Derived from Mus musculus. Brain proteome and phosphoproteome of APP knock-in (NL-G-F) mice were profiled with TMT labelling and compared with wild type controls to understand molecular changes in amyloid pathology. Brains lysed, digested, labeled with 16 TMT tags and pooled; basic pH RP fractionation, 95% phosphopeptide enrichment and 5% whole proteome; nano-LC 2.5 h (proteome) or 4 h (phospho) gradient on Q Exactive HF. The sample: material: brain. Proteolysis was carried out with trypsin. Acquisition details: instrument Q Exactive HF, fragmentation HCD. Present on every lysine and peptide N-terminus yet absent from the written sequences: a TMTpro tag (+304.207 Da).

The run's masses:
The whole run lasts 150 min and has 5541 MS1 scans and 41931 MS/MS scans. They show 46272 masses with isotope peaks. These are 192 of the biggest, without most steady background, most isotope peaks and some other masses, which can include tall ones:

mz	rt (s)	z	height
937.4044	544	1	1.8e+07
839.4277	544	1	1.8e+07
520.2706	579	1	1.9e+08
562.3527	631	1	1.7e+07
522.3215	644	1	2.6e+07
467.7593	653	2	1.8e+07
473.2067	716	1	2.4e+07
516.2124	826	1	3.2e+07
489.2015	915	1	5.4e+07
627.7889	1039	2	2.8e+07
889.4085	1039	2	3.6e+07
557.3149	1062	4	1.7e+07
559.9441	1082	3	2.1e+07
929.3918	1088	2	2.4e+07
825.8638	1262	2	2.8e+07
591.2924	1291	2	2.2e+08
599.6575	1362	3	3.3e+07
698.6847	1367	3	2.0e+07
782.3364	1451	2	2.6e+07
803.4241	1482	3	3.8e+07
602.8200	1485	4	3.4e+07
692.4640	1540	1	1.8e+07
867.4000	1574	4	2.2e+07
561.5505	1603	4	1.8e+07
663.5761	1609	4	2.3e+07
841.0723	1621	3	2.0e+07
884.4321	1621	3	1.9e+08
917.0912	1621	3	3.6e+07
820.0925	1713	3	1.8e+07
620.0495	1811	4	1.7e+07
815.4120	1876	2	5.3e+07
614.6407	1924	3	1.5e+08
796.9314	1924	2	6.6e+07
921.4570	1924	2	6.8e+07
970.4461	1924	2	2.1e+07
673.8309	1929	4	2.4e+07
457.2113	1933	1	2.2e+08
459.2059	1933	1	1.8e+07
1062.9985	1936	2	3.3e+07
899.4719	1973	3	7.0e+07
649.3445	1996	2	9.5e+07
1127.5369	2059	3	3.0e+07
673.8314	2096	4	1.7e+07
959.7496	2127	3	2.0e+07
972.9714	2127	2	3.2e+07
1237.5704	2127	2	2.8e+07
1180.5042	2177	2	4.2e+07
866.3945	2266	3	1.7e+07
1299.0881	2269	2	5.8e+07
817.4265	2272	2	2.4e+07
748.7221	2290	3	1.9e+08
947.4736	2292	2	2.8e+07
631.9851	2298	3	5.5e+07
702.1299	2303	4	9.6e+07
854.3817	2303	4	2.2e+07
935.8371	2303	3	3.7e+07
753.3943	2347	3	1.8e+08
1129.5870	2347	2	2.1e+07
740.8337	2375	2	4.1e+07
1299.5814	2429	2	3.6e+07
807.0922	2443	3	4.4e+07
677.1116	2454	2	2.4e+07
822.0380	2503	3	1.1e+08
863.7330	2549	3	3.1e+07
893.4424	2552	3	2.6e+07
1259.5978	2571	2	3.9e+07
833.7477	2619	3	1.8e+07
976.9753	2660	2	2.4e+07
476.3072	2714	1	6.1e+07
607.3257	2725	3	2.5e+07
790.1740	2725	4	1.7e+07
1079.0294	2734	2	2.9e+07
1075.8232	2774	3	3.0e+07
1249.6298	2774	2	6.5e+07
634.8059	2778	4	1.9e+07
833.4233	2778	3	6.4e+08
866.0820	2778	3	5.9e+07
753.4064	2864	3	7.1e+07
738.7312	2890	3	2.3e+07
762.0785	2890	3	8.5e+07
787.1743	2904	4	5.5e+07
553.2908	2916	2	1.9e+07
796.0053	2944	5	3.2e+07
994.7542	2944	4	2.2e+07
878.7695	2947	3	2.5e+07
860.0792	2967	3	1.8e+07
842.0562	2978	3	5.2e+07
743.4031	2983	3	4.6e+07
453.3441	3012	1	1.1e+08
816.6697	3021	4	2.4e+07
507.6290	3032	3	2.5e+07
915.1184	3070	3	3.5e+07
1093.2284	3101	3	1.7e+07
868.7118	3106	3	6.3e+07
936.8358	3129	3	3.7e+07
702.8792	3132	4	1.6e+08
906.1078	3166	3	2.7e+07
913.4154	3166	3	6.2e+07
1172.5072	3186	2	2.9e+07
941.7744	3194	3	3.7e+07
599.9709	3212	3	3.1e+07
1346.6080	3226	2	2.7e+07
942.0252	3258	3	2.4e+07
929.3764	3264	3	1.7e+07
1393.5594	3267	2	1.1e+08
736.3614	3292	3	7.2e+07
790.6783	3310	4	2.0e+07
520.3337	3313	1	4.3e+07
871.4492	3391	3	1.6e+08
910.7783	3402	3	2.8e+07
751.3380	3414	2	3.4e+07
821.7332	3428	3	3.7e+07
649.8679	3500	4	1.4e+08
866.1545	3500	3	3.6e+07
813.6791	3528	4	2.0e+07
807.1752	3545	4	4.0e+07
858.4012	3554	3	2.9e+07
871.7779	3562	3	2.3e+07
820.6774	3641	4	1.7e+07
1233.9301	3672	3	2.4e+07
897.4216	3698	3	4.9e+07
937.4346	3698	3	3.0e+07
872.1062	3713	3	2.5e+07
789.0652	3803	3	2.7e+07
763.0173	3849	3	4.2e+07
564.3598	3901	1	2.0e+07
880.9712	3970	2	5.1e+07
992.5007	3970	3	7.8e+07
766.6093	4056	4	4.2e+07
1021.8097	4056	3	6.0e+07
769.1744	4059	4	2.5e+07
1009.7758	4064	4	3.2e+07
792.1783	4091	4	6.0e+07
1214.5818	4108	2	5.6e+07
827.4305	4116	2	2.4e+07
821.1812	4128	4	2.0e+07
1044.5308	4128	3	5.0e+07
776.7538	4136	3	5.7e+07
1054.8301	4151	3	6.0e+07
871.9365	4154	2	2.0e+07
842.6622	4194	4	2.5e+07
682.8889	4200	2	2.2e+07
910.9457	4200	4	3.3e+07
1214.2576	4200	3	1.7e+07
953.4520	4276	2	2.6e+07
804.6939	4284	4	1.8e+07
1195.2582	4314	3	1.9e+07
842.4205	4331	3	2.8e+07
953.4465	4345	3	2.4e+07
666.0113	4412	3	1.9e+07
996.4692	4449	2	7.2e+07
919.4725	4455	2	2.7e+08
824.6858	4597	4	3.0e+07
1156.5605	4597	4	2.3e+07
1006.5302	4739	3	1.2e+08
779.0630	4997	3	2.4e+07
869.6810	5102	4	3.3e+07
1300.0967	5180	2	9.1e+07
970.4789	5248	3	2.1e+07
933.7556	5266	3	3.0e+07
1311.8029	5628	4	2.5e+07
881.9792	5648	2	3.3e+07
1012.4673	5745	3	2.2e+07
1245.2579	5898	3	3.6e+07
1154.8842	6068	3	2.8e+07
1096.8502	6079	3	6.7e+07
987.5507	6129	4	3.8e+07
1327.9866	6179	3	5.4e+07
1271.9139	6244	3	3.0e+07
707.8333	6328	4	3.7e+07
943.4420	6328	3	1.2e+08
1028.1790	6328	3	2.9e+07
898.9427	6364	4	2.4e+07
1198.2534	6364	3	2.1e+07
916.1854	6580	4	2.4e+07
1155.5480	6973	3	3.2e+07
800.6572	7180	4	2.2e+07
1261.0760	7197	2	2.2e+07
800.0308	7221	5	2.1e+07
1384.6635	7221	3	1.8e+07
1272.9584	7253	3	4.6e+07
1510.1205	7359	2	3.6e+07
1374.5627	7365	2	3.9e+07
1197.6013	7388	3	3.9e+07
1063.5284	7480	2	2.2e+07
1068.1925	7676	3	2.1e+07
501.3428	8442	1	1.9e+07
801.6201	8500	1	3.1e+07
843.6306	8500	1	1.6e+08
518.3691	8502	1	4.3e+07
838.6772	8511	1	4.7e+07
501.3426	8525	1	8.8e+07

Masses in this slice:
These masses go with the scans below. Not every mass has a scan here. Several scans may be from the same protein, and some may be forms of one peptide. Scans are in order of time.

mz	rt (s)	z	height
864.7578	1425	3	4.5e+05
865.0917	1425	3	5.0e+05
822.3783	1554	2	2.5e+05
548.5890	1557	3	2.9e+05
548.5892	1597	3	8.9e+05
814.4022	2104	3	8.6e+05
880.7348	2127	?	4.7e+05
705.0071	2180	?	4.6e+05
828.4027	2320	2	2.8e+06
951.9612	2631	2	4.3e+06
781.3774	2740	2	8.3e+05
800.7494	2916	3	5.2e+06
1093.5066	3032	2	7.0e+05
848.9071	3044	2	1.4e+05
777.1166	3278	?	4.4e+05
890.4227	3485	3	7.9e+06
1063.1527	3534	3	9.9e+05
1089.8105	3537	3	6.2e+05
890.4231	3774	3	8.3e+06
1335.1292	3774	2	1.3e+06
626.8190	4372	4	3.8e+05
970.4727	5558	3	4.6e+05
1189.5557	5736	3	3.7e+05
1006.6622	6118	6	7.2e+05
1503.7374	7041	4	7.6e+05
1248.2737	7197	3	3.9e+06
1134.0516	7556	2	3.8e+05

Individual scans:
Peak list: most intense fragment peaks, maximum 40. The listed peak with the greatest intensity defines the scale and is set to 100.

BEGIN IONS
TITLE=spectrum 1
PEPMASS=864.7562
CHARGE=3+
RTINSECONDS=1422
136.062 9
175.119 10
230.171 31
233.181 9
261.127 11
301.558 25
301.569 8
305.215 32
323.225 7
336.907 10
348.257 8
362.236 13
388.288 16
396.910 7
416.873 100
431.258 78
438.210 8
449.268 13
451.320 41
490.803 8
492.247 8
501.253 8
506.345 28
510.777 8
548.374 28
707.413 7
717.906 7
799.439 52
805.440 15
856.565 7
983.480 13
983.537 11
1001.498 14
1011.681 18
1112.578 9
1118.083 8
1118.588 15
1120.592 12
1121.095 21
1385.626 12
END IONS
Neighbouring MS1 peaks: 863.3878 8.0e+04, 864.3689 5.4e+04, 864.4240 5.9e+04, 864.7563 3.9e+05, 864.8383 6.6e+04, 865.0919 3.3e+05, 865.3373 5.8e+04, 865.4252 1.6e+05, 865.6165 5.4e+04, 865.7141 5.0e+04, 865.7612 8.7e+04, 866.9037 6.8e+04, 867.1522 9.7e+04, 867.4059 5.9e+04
Peak labels: cleaved tag = 305.215 | b1 = 362.236 | b2-H3PO4 = 431.258 | y1 = 451.320 | b7-H3PO4++ = 501.253 | y4++ = 506.345 | b5-H3PO4 = 799.439 | y13-H3PO4++ = 983.537 | b7-H3PO4 = 1001.498 | y4 = 1011.681
Leading candidate: GS(ph)PRDSDAES(ph)DAGKK
Confidence: 85%

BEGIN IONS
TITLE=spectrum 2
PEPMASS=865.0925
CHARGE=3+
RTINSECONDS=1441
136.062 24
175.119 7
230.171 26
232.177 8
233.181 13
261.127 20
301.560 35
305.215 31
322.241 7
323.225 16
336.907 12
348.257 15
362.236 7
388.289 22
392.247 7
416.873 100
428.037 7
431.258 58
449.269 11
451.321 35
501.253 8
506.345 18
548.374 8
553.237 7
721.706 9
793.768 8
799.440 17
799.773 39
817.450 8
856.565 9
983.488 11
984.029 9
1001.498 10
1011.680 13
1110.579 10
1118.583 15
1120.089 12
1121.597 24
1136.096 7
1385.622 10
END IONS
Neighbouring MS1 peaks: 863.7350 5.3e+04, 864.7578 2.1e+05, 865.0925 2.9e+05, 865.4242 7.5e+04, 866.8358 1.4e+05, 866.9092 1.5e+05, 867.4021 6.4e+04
Peak labels: cleaved tag = 305.215 | b1 = 362.236 | b2-H2O = 431.258 | b2 = 449.269 | y1 = 451.321 | b7-H3PO4++ = 501.253 | y4++ = 506.345 | b5-H2O = 799.440 | b5 = 817.450 | b7-H3PO4 = 1001.498 | y4 = 1011.680
Leading candidate: GSPRDS(ph)DAES(ph)DAGKK picked at isotope +1
Confidence: 55%
Alternatives: GS(ph)PRDSDAES(ph)DAGKK picked at isotope +1 (35%)
These differ only in where the modification sits.

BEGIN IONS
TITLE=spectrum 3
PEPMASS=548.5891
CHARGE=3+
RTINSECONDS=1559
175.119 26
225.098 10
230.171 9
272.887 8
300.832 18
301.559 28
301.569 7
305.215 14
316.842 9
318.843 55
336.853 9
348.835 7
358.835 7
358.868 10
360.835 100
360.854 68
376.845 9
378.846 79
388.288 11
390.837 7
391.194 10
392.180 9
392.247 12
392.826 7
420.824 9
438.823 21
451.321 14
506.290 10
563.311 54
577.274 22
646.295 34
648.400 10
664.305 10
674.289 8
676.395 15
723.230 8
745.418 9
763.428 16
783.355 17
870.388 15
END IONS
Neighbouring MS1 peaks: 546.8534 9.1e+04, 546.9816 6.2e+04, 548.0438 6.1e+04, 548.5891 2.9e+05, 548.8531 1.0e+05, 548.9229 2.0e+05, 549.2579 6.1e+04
Peak labels: y1 = 175.119 | cleaved tag = 305.215 | y3 = 391.194 | y6-H3PO4++ = 392.180 | b1 = 392.247 | b2 = 506.290 | b3 = 563.311 | y4 = 577.274 | y5-H3PO4 = 646.295 | a4 = 648.400 | b4 = 676.395 | b5-H2O = 745.418 | b5 = 763.428 | y6-H3PO4 = 783.355 | y7-H3PO4 = 870.388
Leading candidate: SNGLSHS(ph)WSER
Confidence: 99%

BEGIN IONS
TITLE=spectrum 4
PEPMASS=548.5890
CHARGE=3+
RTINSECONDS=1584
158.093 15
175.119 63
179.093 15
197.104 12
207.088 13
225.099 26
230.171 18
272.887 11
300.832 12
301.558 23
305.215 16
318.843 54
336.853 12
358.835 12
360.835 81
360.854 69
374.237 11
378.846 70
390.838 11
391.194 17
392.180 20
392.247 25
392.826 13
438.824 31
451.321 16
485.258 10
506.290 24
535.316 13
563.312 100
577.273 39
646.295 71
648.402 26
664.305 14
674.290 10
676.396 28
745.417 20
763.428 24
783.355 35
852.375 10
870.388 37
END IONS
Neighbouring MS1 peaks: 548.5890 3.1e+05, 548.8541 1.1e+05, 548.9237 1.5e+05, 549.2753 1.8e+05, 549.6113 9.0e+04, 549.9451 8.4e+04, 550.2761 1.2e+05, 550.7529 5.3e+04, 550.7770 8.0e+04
The same precursor as scan 3 and at about the same time. Shared peaks include that scan's b1, b2, b3, b4, b5, y1, y3 and y4.
Peak labels: y1-NH3 = 158.093 | y1 = 175.119 | int(SH-CO) = 197.104 | int(SH-H2O) = 207.088 | int(SH) = 225.099 | cleaved tag = 305.215 | y3 = 391.194 | y6-H3PO4++ = 392.180 | b1 = 392.247 | b7-H3PO4++ = 485.258 | b2 = 506.290 | a3 = 535.316 | b3 = 563.312 | y4 = 577.273 | y5-H3PO4 = 646.295 | a4 = 648.402 | b4 = 676.396 | b5-H2O = 745.417 | b5 = 763.428 | y6-H3PO4 = 783.355 | y7-H3PO4 = 870.388
Leading candidate: SNGLSHS(ph)WSER
Confidence: 99%

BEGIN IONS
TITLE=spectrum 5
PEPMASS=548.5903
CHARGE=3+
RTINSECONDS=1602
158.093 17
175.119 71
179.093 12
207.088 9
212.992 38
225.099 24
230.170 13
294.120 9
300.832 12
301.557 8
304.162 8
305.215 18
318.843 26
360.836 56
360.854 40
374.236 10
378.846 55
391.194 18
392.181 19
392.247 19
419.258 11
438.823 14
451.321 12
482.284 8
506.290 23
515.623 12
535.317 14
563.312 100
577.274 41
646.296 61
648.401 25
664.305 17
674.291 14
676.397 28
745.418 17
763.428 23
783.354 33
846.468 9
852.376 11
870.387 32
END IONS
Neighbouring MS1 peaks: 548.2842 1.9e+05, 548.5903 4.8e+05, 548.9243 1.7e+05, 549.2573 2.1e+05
Same precursor as scan 3. Recurring here: scan 3's b1, b2, b3, b4, b5, y1, y3 and y4.
Peak labels: y1-NH3 = 158.093 | y1 = 175.119 | int(SH-H2O) = 207.088 | int(SH) = 225.099 | y2 = 304.162 | cleaved tag = 305.215 | y3 = 391.194 | y6-H3PO4++ = 392.181 | b1 = 392.247 | b2 = 506.290 | a3 = 535.317 | b3 = 563.312 | y4 = 577.274 | y5-H3PO4 = 646.296 | a4 = 648.401 | b4 = 676.397 | b5-H2O = 745.418 | b5 = 763.428 | y6-H3PO4 = 783.354 | y7-H3PO4 = 870.387
Leading candidate: SNGLSHS(ph)WSER
Confidence: 99%

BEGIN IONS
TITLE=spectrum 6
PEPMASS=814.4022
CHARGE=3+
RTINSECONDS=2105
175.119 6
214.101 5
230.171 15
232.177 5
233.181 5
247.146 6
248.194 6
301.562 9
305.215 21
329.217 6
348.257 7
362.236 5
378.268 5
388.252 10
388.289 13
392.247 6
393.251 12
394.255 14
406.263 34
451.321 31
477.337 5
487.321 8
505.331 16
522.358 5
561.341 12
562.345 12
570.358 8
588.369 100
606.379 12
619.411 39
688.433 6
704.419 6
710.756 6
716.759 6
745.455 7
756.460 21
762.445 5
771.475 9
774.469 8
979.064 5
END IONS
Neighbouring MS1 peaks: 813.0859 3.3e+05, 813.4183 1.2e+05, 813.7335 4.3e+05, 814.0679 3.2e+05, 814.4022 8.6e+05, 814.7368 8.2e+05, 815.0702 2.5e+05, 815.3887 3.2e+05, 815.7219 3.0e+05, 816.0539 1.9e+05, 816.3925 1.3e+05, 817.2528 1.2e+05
Peak labels: y1 = 175.119 | cleaved tag = 305.215 | a1 = 378.268 | b1 = 406.263
Leading candidate: TT(ph)TWNIGRSTTAS(ph)LPGRR picked at isotope +2
Confidence: 5%
Alternatives: TTT(ph)WNIGRSTTAS(ph)LPGRR picked at isotope +2 (5%); TT(ph)TWNIGRS(ph)TTASLPGRR picked at isotope +2 (5%); TTT(ph)WNIGRS(ph)TTASLPGRR picked at isotope +2 (5%)
These differ only in where the modification sits.

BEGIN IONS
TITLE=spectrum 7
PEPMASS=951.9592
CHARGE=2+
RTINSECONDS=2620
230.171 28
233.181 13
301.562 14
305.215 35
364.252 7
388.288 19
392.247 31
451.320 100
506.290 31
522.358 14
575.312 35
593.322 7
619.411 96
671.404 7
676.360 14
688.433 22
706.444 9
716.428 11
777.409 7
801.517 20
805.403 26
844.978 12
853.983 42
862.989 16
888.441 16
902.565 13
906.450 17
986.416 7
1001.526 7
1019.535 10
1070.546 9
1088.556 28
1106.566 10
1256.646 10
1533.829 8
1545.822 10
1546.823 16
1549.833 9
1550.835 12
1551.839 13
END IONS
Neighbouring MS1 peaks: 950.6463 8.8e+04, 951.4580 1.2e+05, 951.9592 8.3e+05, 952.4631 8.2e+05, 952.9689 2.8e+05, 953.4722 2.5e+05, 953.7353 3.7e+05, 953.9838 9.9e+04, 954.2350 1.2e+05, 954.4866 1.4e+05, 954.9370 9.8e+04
Peak labels: cleaved tag = 305.215 | a1 = 364.252 | b1 = 392.247 | y1 = 451.320 | b2 = 506.290 | y2 = 522.358 | b3-H2O = 575.312 | b3 = 593.322 | y3 = 619.411 | b4-H3PO4 = 676.360 | y4-H3PO4 = 688.433 | y5-H3PO4 = 801.517 | b5-H3PO4 = 805.403 | y6-H3PO4 = 902.565 | b6-H3PO4 = 906.450 | b6-H2O = 986.416 | b7-H3PO4 = 1019.535
Leading candidate: SNST(ph)ETLS(ph)PAK
Confidence: 80%
Alternatives: SNS(ph)TETLS(ph)PAK (20%)
These differ only in where the modification sits.

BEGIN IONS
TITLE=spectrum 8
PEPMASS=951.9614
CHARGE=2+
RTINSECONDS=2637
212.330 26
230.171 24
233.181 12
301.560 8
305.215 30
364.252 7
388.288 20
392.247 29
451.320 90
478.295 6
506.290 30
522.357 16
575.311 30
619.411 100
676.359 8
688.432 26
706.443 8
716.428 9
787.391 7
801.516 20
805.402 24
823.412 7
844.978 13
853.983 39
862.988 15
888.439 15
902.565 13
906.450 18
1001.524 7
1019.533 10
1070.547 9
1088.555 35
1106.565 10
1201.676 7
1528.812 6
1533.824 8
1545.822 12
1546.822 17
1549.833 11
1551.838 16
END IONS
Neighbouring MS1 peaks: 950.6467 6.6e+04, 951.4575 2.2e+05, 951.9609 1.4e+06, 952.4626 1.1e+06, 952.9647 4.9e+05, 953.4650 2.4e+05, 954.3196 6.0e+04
Peak labels: cleaved tag = 305.215 | a1 = 364.252 | b1 = 392.247 | y1 = 451.320 | a2 = 478.295 | b2 = 506.290 | y2 = 522.357 | b3-H3PO4 = 575.311 | y3 = 619.411 | b4-H3PO4 = 676.359 | y4-H3PO4 = 688.432 | y5-H3PO4 = 801.516 | b5-H3PO4 = 805.402 | y6-H3PO4 = 902.565 | b6-H3PO4 = 906.450 | b7-H3PO4 = 1019.533
Leading candidate: SNS(ph)TETLS(ph)PAK
Confidence: 85%
Alternatives: SNST(ph)ETLS(ph)PAK (10%); SNSTET(ph)LS(ph)PAK (5%)
These differ only in where the modification sits.

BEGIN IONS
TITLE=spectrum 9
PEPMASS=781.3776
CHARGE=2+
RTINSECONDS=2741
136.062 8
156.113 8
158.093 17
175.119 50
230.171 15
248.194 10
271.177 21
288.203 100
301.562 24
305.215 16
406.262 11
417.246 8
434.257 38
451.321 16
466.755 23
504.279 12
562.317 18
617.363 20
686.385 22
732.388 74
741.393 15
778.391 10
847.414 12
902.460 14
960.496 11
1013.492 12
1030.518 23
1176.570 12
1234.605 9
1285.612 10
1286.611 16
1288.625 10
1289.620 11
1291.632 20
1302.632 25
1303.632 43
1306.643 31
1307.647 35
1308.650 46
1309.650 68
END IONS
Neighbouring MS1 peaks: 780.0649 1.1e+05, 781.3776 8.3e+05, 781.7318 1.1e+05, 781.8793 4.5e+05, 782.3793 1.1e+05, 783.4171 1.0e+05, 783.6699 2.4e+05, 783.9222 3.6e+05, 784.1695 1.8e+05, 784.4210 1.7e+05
Peak labels: y1-NH3 = 158.093 | y1 = 175.119 | y2-NH3 = 271.177 | y2 = 288.203 | cleaved tag = 305.215 | a1 = 406.262 | y3 = 417.246 | b1 = 434.257 | y4 = 504.279 | b2 = 562.317 | y5 = 617.363 | y6-H3PO4 = 686.385 | precursor-H3PO4++ = 732.388 | b4 = 778.391 | b5-H3PO4 = 847.414 | y8-H3PO4 = 902.460 | b6-H3PO4 = 960.496 | y9-H3PO4 = 1030.518 | b8-H3PO4 = 1176.570
Leading candidate: EQSES(ph)LSELR
Confidence: 99%

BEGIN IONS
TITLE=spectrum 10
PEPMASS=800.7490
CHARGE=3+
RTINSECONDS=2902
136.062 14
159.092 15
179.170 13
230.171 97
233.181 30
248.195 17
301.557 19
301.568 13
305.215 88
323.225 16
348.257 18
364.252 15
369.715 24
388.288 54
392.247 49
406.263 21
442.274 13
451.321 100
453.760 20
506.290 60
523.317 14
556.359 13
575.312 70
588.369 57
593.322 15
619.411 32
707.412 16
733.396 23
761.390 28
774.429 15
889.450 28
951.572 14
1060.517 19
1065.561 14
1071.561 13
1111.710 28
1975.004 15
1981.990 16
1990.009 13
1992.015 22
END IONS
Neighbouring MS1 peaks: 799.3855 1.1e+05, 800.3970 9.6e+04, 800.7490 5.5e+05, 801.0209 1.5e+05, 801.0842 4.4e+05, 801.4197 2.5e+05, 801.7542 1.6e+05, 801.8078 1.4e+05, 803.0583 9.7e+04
Peak labels: imm(W) = 159.092 | cleaved tag = 305.215 | a1 = 364.252 | b1 = 392.247 | y1 = 451.321 | b2 = 506.290 | y5++ = 556.359 | b3-H3PO4 = 575.312 | y8++ = 707.412 | b4-H3PO4 = 761.390 | b5-H3PO4 = 889.450 | b7-H3PO4 = 1060.517 | y5 = 1111.710
Leading candidate: SNS(ph)WQGNMGGNKK
Confidence: 99%

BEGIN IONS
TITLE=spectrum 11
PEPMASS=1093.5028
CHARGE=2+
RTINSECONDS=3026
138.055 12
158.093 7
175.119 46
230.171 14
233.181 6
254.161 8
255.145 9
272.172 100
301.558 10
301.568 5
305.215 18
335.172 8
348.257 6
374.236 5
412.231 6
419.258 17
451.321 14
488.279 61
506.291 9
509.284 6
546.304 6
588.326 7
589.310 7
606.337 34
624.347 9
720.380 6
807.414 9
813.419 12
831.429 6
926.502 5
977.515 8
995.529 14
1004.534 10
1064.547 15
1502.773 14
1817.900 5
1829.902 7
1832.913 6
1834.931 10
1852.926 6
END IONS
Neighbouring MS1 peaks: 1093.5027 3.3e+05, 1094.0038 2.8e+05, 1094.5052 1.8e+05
Peak labels: y1-NH3 = 158.093 | y1 = 175.119 | y2-H2O = 254.161 | y2-NH3 = 255.145 | y2 = 272.172 | cleaved tag = 305.215 | y4-H3PO4 = 412.231 | b1 = 419.258 | b2-H3PO4 = 488.279 | y5-H3PO4 = 509.284 | y12-H3PO4++ = 589.310 | y6-H3PO4 = 606.337 | y7-H3PO4 = 720.380 | y8-H3PO4 = 807.414 | b5-H3PO4 = 813.419 | b6-H3PO4 = 926.502 | y10-H3PO4 = 977.515 | y11-H3PO4 = 1064.547 | y15-H3PO4 = 1502.773
Leading candidate: NS(ph)PNNISGISNPPGT(ph)PR
Confidence: 95%

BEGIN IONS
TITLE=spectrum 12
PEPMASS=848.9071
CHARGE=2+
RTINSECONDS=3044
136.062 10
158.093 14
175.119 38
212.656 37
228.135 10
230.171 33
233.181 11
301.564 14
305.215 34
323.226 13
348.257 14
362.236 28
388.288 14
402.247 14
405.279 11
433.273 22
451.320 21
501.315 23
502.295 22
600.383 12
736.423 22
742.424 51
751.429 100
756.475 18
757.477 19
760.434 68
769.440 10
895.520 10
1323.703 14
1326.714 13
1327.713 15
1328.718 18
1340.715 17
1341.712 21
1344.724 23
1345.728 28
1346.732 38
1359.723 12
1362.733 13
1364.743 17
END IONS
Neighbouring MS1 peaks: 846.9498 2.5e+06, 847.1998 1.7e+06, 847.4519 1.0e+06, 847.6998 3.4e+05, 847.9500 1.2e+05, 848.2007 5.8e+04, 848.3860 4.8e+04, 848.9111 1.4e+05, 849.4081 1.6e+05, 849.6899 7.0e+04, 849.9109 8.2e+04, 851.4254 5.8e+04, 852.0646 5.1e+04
Peak labels: y1-NH3 = 158.093 | y1 = 175.119 | cleaved tag = 305.215 | b1 = 362.236 | y3 = 402.247 | a2 = 405.279 | b2 = 433.273 | y4 = 501.315 | b3-H3PO4 = 502.295 | y5 = 600.383 | y7 = 756.475
Leading candidate: GAS(ph)SSS(ph)GVVVQVR
Confidence: 45%
Alternatives: GAS(ph)S(ph)SSGVVVQVR (25%); GAS(ph)SS(ph)SGVVVQVR (20%)
These differ only in where the modification sits.

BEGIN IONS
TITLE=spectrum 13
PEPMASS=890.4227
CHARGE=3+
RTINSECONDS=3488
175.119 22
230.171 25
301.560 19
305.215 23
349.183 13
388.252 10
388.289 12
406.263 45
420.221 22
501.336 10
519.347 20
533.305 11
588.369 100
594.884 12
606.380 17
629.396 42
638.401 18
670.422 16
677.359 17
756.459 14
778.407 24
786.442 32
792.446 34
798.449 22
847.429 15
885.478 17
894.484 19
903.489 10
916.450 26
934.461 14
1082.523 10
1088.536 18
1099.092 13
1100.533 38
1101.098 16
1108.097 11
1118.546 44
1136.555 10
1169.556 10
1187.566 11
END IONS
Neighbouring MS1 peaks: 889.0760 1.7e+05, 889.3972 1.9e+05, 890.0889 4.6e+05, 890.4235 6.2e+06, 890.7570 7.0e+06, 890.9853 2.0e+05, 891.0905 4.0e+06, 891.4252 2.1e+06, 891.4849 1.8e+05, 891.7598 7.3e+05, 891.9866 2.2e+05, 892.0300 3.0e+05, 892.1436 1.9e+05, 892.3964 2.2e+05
Peak labels: y1 = 175.119 | cleaved tag = 305.215 | y3 = 349.183 | b1 = 406.263 | y4 = 420.221 | b2-H2O = 501.336 | b2 = 519.347 | y5 = 533.305 | b3-H3PO4 = 588.369 | b6-H3PO4++ = 594.884 | y7 = 677.359 | b5-H3PO4 = 756.459 | y8 = 778.407 | y9-H3PO4 = 847.429 | y10-H3PO4 = 934.461 | y12-H3PO4 = 1118.546
Leading candidate: TLS(ph)PAKS(ph)PSSS(ph)TGSIASSR
Confidence: 70%
Alternatives: TLS(ph)PAKSPS(ph)SS(ph)TGSIASSR (10%); TLS(ph)PAKS(ph)PSS(ph)STGSIASSR (10%)
These differ only in where the modification sits.

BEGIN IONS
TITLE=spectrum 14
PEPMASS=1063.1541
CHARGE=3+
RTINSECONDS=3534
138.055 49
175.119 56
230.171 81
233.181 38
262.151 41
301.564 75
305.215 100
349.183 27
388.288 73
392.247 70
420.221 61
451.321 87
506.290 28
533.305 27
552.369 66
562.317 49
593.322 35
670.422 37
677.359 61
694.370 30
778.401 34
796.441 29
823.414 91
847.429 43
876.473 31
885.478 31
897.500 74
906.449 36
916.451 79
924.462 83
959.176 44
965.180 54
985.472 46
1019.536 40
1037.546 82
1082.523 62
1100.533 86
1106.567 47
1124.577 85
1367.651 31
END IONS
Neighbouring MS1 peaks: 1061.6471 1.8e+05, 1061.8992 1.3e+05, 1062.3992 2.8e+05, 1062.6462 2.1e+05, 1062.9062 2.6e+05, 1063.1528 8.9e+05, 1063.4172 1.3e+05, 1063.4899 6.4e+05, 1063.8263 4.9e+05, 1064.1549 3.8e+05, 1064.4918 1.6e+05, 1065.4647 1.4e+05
Peak labels: y1 = 175.119 | y2 = 262.151 | cleaved tag = 305.215 | y3 = 349.183 | b1 = 392.247 | y4 = 420.221 | b2 = 506.290 | y5 = 533.305 | b3 = 593.322 | y7 = 677.359 | b4 = 694.370 | y8 = 778.401 | b5 = 823.414 | y9-H3PO4 = 847.429 | b12-H3PO4++ = 897.500 | b6-H2O = 906.449 | b6 = 924.462 | b7-H2O = 1019.536 | b7 = 1037.546 | b8-H2O = 1106.567 | b8 = 1124.577
Leading candidate: SNSTETLSPAKS(ph)PSS(ph)S(ph)TGSIASSR
Confidence: 65%
Alternatives: SNSTETLSPAKS(ph)PS(ph)SS(ph)TGSIASSR (25%); SNSTETLSPAKS(ph)PS(ph)S(ph)STGSIASSR (5%)
These differ only in where the modification sits.

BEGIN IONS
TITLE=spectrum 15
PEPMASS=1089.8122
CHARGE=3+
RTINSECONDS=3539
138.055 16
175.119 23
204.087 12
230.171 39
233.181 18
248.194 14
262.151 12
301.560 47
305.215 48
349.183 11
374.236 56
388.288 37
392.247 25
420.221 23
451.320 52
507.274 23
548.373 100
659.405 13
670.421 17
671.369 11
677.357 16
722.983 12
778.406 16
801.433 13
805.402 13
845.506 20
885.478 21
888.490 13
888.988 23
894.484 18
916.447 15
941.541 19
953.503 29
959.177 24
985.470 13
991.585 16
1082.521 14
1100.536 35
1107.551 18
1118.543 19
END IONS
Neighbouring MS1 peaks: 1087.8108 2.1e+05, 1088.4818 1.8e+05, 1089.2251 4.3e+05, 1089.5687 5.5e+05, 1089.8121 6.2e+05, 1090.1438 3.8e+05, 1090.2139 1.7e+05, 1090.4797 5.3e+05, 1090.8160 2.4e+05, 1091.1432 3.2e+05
Peak labels: y1 = 175.119 | y2 = 262.151 | cleaved tag = 305.215 | y3 = 349.183 | b1 = 392.247 | y4 = 420.221 | y7 = 677.357 | y8 = 778.406 | b5-H3PO4 = 805.402 | y12-H3PO4 = 1118.543
Leading candidate: SNST(ph)ETLS(ph)PAKS(ph)PSSS(ph)TGSIASSR
Confidence: 20%
Alternatives: SNST(ph)ETLS(ph)PAKS(ph)PSS(ph)STGSIASSR (15%); SNST(ph)ETLS(ph)PAKS(ph)PS(ph)SSTGSIASSR (10%); SNSTET(ph)LS(ph)PAKS(ph)PSSS(ph)TGSIASSR (10%)
These differ only in where the modification sits.

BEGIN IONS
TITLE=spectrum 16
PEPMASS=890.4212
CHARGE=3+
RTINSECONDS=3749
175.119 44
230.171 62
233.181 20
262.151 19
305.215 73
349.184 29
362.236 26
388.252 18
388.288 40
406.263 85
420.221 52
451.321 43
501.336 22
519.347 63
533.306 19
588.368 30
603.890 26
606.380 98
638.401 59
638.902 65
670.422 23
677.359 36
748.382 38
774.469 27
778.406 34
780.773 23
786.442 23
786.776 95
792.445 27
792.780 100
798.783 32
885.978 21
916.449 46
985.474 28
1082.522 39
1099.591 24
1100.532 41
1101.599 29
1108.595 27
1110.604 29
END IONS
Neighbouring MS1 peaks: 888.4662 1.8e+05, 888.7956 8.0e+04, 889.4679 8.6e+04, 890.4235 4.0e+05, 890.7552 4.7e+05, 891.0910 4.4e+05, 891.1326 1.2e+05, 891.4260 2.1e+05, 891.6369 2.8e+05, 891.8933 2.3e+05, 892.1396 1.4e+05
Peak labels: y1 = 175.119 | y2 = 262.151 | cleaved tag = 305.215 | y3 = 349.184 | b1 = 406.263 | y4 = 420.221 | b2-H2O = 501.336 | b2 = 519.347 | y5 = 533.306 | b3-H2O = 588.368 | b6++ = 603.890 | b3 = 606.380 | b7-H3PO4++ = 638.401 | b7-H3PO4++ iso1 = 638.902 | y7 = 677.359 | b5 = 774.469 | y8 = 778.406
Leading candidate: TLSPAKS(ph)PSS(ph)S(ph)TGSIASSR
Confidence: 40%
Alternatives: TLSPAKS(ph)PS(ph)SS(ph)TGSIASSR (30%); TLSPAKS(ph)PS(ph)S(ph)STGSIASSR (25%)
These differ only in where the modification sits.

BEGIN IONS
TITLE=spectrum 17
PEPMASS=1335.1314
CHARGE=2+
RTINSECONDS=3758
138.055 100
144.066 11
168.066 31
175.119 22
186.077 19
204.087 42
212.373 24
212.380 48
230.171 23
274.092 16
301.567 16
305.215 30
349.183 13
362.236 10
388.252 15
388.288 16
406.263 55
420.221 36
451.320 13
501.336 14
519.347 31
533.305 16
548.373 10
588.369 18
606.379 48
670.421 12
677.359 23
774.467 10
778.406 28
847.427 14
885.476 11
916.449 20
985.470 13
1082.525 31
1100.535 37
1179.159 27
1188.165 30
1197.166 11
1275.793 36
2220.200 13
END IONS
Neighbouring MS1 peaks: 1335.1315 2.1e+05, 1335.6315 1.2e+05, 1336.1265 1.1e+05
Peak labels: y1 = 175.119 | cleaved tag = 305.215 | y3 = 349.183 | b1 = 406.263 | y4 = 420.221 | b2-H2O = 501.336 | b2 = 519.347 | y5 = 533.305 | b3-H2O = 588.369 | b3 = 606.379 | y7 = 677.359 | b5 = 774.467 | y8 = 778.406 | y9-H3PO4 = 847.427 | b7-H3PO4 = 1275.793
Leading candidate: TLSPAKS(ph)PSS(ph)S(ph)TGSIASSR
Confidence: 55%
Alternatives: TLSPAKS(ph)PS(ph)SS(ph)TGSIASSR (30%); TLSPAKS(ph)PS(ph)S(ph)STGSIASSR (5%)
These differ only in where the modification sits.

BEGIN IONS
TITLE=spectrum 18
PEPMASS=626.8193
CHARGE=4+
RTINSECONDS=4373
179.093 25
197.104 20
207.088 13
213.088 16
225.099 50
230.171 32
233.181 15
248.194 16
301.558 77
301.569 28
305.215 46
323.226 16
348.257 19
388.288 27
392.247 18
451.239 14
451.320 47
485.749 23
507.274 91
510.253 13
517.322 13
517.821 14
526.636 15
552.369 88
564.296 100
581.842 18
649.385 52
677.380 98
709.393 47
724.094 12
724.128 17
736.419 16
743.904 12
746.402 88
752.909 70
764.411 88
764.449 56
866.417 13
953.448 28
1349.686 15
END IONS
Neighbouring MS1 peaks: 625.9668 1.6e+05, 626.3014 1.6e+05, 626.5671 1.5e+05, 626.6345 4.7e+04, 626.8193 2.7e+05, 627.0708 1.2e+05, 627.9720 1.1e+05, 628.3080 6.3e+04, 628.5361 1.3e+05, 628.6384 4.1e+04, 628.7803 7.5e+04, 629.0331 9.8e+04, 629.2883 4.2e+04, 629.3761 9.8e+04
Peak labels: int(HS-CO) = 197.104 | int(HS-H2O) = 207.088 | int(PD) = 213.088 | int(HS) = 225.099 | cleaved tag = 305.215 | b1 = 392.247 | y1 = 451.320 | b7-H3PO4++ = 485.749 | b2 = 507.274 | y6++ = 517.322 | y6++ iso1 = 517.821 | y2 = 552.369 | b3 = 564.296 | y7++ = 581.842 | y3-H2O = 649.385 | b4 = 677.380 | y9-H2O++ = 709.393 | b5-H3PO4 = 746.402 | y10-H2O++ = 752.909 | y4 = 764.449
Leading candidate: SN(deam)GLS(ph)HSWSERIPDTK picked at isotope +1
Confidence: 65%

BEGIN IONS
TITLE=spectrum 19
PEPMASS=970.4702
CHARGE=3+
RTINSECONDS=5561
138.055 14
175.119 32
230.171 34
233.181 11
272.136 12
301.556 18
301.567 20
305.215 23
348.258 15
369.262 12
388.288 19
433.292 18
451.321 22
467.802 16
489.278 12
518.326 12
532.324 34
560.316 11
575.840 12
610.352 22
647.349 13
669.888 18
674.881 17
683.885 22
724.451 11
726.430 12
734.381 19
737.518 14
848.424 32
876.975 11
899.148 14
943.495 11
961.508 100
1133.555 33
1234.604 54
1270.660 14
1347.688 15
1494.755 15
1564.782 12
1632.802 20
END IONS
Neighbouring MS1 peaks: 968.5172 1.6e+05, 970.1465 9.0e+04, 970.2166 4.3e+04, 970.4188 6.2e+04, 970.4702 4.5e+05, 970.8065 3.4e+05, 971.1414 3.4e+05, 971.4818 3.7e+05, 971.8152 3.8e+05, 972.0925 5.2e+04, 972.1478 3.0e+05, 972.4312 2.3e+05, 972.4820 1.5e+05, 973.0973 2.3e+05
Peak labels: y1 = 175.119 | y2-NH3 = 272.136 | cleaved tag = 305.215 | b1++ = 369.262 | b2++ = 433.292 | b3-H3PO4++ = 467.802 | y4 = 489.278 | b4-H3PO4++ = 532.324 | y5 = 560.316 | b5-H3PO4++ = 575.840 | y6 = 647.349 | y7 = 734.381 | b1 = 737.518 | y8 = 848.424 | y9-H2O = 943.495 | y9 = 961.508 | y11 = 1133.555 | y12 = 1234.604 | y13 = 1347.688 | y14 = 1494.755
Leading candidate: KQS(ph)ESS(ph)FITGDINSSASLNR
Confidence: 90%
Alternatives: KQS(ph)ES(ph)SFITGDINSSASLNR (5%)
These differ only in where the modification sits.

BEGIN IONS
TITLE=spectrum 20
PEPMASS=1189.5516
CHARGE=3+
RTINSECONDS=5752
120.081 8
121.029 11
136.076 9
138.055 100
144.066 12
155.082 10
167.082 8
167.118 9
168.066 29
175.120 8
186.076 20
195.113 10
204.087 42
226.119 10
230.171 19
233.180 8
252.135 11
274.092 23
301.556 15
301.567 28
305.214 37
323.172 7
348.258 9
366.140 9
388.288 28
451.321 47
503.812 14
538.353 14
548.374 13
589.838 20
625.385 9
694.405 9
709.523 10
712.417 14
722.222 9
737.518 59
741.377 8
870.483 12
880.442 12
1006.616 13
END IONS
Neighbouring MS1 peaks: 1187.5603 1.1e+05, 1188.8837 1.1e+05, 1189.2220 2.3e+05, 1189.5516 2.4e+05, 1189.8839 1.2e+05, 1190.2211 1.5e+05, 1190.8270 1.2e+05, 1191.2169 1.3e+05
Peak labels: imm(F) = 120.081 | imm(Y) = 136.076 | int(PPG) = 252.135 | cleaved tag = 305.214 | y1 = 451.321 | b4++ = 503.812 | y2 = 538.353 | b6++ = 589.838 | y3 = 625.385 | y4-H2O = 694.405 | a1 = 709.523 | y4 = 712.417 | b1 = 737.518 | y6 = 870.483 | b11-H3PO4++ = 880.442 | b4 = 1006.616
Leading candidate: KPGDGDS(ph)FYSDFPPGGS(ph)TNSASSSK picked at isotope +2
Confidence: 25%
Alternatives: KPGDGDSFYS(ph)DFPPGGS(ph)TNSASSSK picked at isotope +2 (20%); KPGDGDS(ph)FYSDFPPGGST(ph)NSASSSK picked at isotope +2 (15%); KPGDGDSFYS(ph)DFPPGGST(ph)NSASSSK picked at isotope +2 (15%)
These differ only in where the modification sits.

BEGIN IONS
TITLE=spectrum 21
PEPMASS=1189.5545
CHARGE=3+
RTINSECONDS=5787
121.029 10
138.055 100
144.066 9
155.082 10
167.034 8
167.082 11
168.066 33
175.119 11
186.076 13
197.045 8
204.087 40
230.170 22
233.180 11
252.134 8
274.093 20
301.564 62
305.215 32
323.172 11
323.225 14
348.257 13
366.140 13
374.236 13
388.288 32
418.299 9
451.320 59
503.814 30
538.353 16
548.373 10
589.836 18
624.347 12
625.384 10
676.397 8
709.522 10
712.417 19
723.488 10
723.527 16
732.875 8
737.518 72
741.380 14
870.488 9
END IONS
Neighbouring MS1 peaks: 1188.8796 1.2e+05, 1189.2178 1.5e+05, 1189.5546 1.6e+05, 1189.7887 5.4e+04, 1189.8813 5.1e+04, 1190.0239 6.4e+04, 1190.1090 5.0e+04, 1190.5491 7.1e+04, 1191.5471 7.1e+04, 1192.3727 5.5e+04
Peak labels: int(PPG) = 252.134 | cleaved tag = 305.215 | y1 = 451.320 | b4++ = 503.814 | y2 = 538.353 | b6++ = 589.836 | b7-H3PO4++ = 624.347 | y3 = 625.384 | a1 = 709.522 | y4 = 712.417 | b1 = 737.518 | y6 = 870.488
Leading candidate: KPGDGDS(ph)FYSDFPPGGS(ph)TNSASSSK picked at isotope +2
Confidence: 25%
Alternatives: KPGDGDS(ph)FYS(ph)DFPPGGSTNSASSSK picked at isotope +2 (20%); KPGDGDS(ph)FYSDFPPGGST(ph)NSASSSK picked at isotope +2 (20%); KPGDGDS(ph)FY(ph)SDFPPGGSTNSASSSK picked at isotope +2 (10%)
These differ only in where the modification sits.

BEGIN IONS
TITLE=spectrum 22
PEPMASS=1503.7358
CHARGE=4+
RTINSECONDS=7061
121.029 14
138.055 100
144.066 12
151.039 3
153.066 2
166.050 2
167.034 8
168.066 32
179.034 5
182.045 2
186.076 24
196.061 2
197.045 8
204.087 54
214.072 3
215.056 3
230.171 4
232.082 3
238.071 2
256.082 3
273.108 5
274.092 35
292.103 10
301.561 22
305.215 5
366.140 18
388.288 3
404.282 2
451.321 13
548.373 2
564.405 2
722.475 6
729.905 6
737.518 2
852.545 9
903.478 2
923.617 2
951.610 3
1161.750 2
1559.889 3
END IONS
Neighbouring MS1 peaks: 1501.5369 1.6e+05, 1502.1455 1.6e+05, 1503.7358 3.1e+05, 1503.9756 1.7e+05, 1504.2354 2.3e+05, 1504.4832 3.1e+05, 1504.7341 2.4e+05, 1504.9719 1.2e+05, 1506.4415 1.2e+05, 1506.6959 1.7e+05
Peak labels: nothing assigned
Leading candidate: unassigned

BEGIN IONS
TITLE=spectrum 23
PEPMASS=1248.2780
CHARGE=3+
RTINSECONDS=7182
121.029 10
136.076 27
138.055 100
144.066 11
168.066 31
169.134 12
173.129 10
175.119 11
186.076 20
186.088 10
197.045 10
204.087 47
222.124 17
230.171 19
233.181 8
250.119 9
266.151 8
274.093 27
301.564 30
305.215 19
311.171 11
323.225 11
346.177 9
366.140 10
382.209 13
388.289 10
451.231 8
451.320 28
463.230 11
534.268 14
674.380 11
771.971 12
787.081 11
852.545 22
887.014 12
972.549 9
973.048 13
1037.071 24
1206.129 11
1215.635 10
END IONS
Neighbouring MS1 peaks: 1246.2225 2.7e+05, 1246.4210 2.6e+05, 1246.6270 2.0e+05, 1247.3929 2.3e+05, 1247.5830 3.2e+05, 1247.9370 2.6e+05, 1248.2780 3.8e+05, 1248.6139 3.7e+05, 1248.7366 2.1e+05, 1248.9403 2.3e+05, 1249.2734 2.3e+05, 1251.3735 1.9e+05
Peak labels: imm(Y) = 136.076 | cleaved tag = 305.215 | b5++ = 771.971 | b2 = 852.545 | b7++ = 887.014 | b9++ = 972.549 | b9++ iso1 = 973.048 | b10++ = 1037.071 | b14-NH3++ = 1215.635
Leading candidate: KDKEETEGNESSEATS(ph)PVNAIYS(ph)LA picked at isotope +1
Confidence: 15%
Alternatives: KDKEETEGNESS(ph)EATS(ph)PVNAIYSLA picked at isotope +1 (10%); KDKEETEGNES(ph)SEATS(ph)PVNAIYSLA picked at isotope +1 (5%); KDKEETEGNESSEAT(ph)S(ph)PVNAIYSLA picked at isotope +1 (5%)
These differ only in where the modification sits.

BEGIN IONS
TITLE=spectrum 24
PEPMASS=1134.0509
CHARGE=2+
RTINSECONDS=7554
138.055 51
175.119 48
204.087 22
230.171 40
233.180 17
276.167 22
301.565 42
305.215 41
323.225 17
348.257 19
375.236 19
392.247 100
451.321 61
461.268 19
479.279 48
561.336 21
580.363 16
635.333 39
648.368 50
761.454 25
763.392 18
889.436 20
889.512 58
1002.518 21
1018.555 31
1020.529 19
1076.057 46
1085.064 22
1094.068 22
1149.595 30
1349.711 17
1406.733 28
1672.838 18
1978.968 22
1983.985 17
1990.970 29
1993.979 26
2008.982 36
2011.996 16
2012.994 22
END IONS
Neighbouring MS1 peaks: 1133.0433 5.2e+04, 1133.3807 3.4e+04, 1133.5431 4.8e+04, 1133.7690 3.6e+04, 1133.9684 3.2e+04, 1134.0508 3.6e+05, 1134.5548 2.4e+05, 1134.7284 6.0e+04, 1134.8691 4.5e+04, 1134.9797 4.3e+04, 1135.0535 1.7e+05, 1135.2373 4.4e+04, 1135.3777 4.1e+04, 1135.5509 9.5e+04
Peak labels: y1 = 175.119 | y2 = 276.167 | cleaved tag = 305.215 | y3 = 375.236 | b1 = 392.247 | b2-H2O = 461.268 | b2 = 479.279 | y5 = 561.336 | b4-H3PO4 = 635.333 | y6 = 648.368 | y7 = 761.454 | b5-H3PO4 = 763.392 | y17-H3PO4++ = 889.436 | y8 = 889.512 | y9 = 1018.555 | b8-H3PO4 = 1020.529 | precursor-H3PO4++ = 1085.064 | y10 = 1149.595 | y12 = 1349.711 | y13 = 1406.733
Leading candidate: SSSS(ph)QGSLMEQISSVVTR
Confidence: 60%
Alternatives: SSS(ph)SQGSLMEQISSVVTR (35%)
These differ only in where the modification sits.

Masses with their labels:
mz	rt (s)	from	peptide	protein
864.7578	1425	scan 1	GS(ph)PRDSDAES(ph)DAGKK	Mtcl3
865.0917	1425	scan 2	GSPRDS(ph)DAES(ph)DAGKK picked at isotope +1 (site uncertain)	Mtcl3
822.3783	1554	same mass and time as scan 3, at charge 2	SNGLSHS(ph)WSER	Adam22
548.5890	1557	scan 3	SNGLSHS(ph)WSER	Adam22
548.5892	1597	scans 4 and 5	SNGLSHS(ph)WSER	Adam22
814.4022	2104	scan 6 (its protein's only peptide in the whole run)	TT(ph)TWNIGRSTTAS(ph)LPGRR picked at isotope +2 (only a guess)	Adgrl3, if the peptide is right (rests on one peptide)
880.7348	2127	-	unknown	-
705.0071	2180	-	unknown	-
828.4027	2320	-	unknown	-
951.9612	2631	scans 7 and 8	SNS(ph)TETLS(ph)PAK (site uncertain)	Adam22
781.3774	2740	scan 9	EQSES(ph)LSELR	Mtcl3
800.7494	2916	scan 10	SNS(ph)WQGNMGGNKK	Adam22
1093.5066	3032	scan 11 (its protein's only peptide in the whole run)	NS(ph)PNNISGISNPPGT(ph)PR	Ssbp3 (rests on one peptide)
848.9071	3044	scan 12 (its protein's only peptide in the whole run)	GAS(ph)SSS(ph)GVVVQVR (site uncertain)	Stum (rests on one peptide)
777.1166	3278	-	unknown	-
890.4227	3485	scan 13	TLS(ph)PAKS(ph)PSSS(ph)TGSIASSR (site uncertain)	Adam22
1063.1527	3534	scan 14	SNSTETLSPAKS(ph)PSS(ph)S(ph)TGSIASSR (site uncertain)	Adam22
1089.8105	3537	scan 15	SNST(ph)ETLS(ph)PAKS(ph)PSSS(ph)TGSIASSR (only a guess)	Adam22, if the peptide is right
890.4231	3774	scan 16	TLSPAKS(ph)PSS(ph)S(ph)TGSIASSR (site uncertain)	Adam22
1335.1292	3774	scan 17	TLSPAKS(ph)PSS(ph)S(ph)TGSIASSR (site uncertain)	Adam22
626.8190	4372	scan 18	SN(deam)GLS(ph)HSWSERIPDTK picked at isotope +1 (uncertain)	Adam22, if the peptide is right
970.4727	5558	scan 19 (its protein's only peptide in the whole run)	KQS(ph)ESS(ph)FITGDINSSASLNR (site uncertain)	Adgrl3 (rests on one peptide)
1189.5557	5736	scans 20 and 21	KPGDGDS(ph)FYSDFPPGGS(ph)TNSASSSK picked at isotope +2 (only a guess)	Adam22, if the peptide is right
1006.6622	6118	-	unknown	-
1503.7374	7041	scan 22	unknown	-
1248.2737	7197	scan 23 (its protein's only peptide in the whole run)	KDKEETEGNESSEATS(ph)PVNAIYS(ph)LA picked at isotope +1 (only a guess)	Nfasc, if the peptide is right (rests on one peptide)
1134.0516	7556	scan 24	SSSS(ph)QGSLMEQISSVVTR (site uncertain)	Grm5

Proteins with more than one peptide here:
- Scans 1, 2 and 9: 2 peptides of Microtubule cross-linking factor 3 (Mtcl3, Q6NZL0). These scans cover residues 635-644 and 744-758 of its 945 residues.
- Scans 3, 4, 5, 7, 8, 10, 13, 14, 16 and 17: 5 peptides of Disintegrin and metalloproteinase domain-containing protein 22 (Adam22, Q9R1V6). These scans cover residues 802-812, 830-842 and 853-876 of its 904 residues. Scans 15, 18, 20 and 21 may belong here too.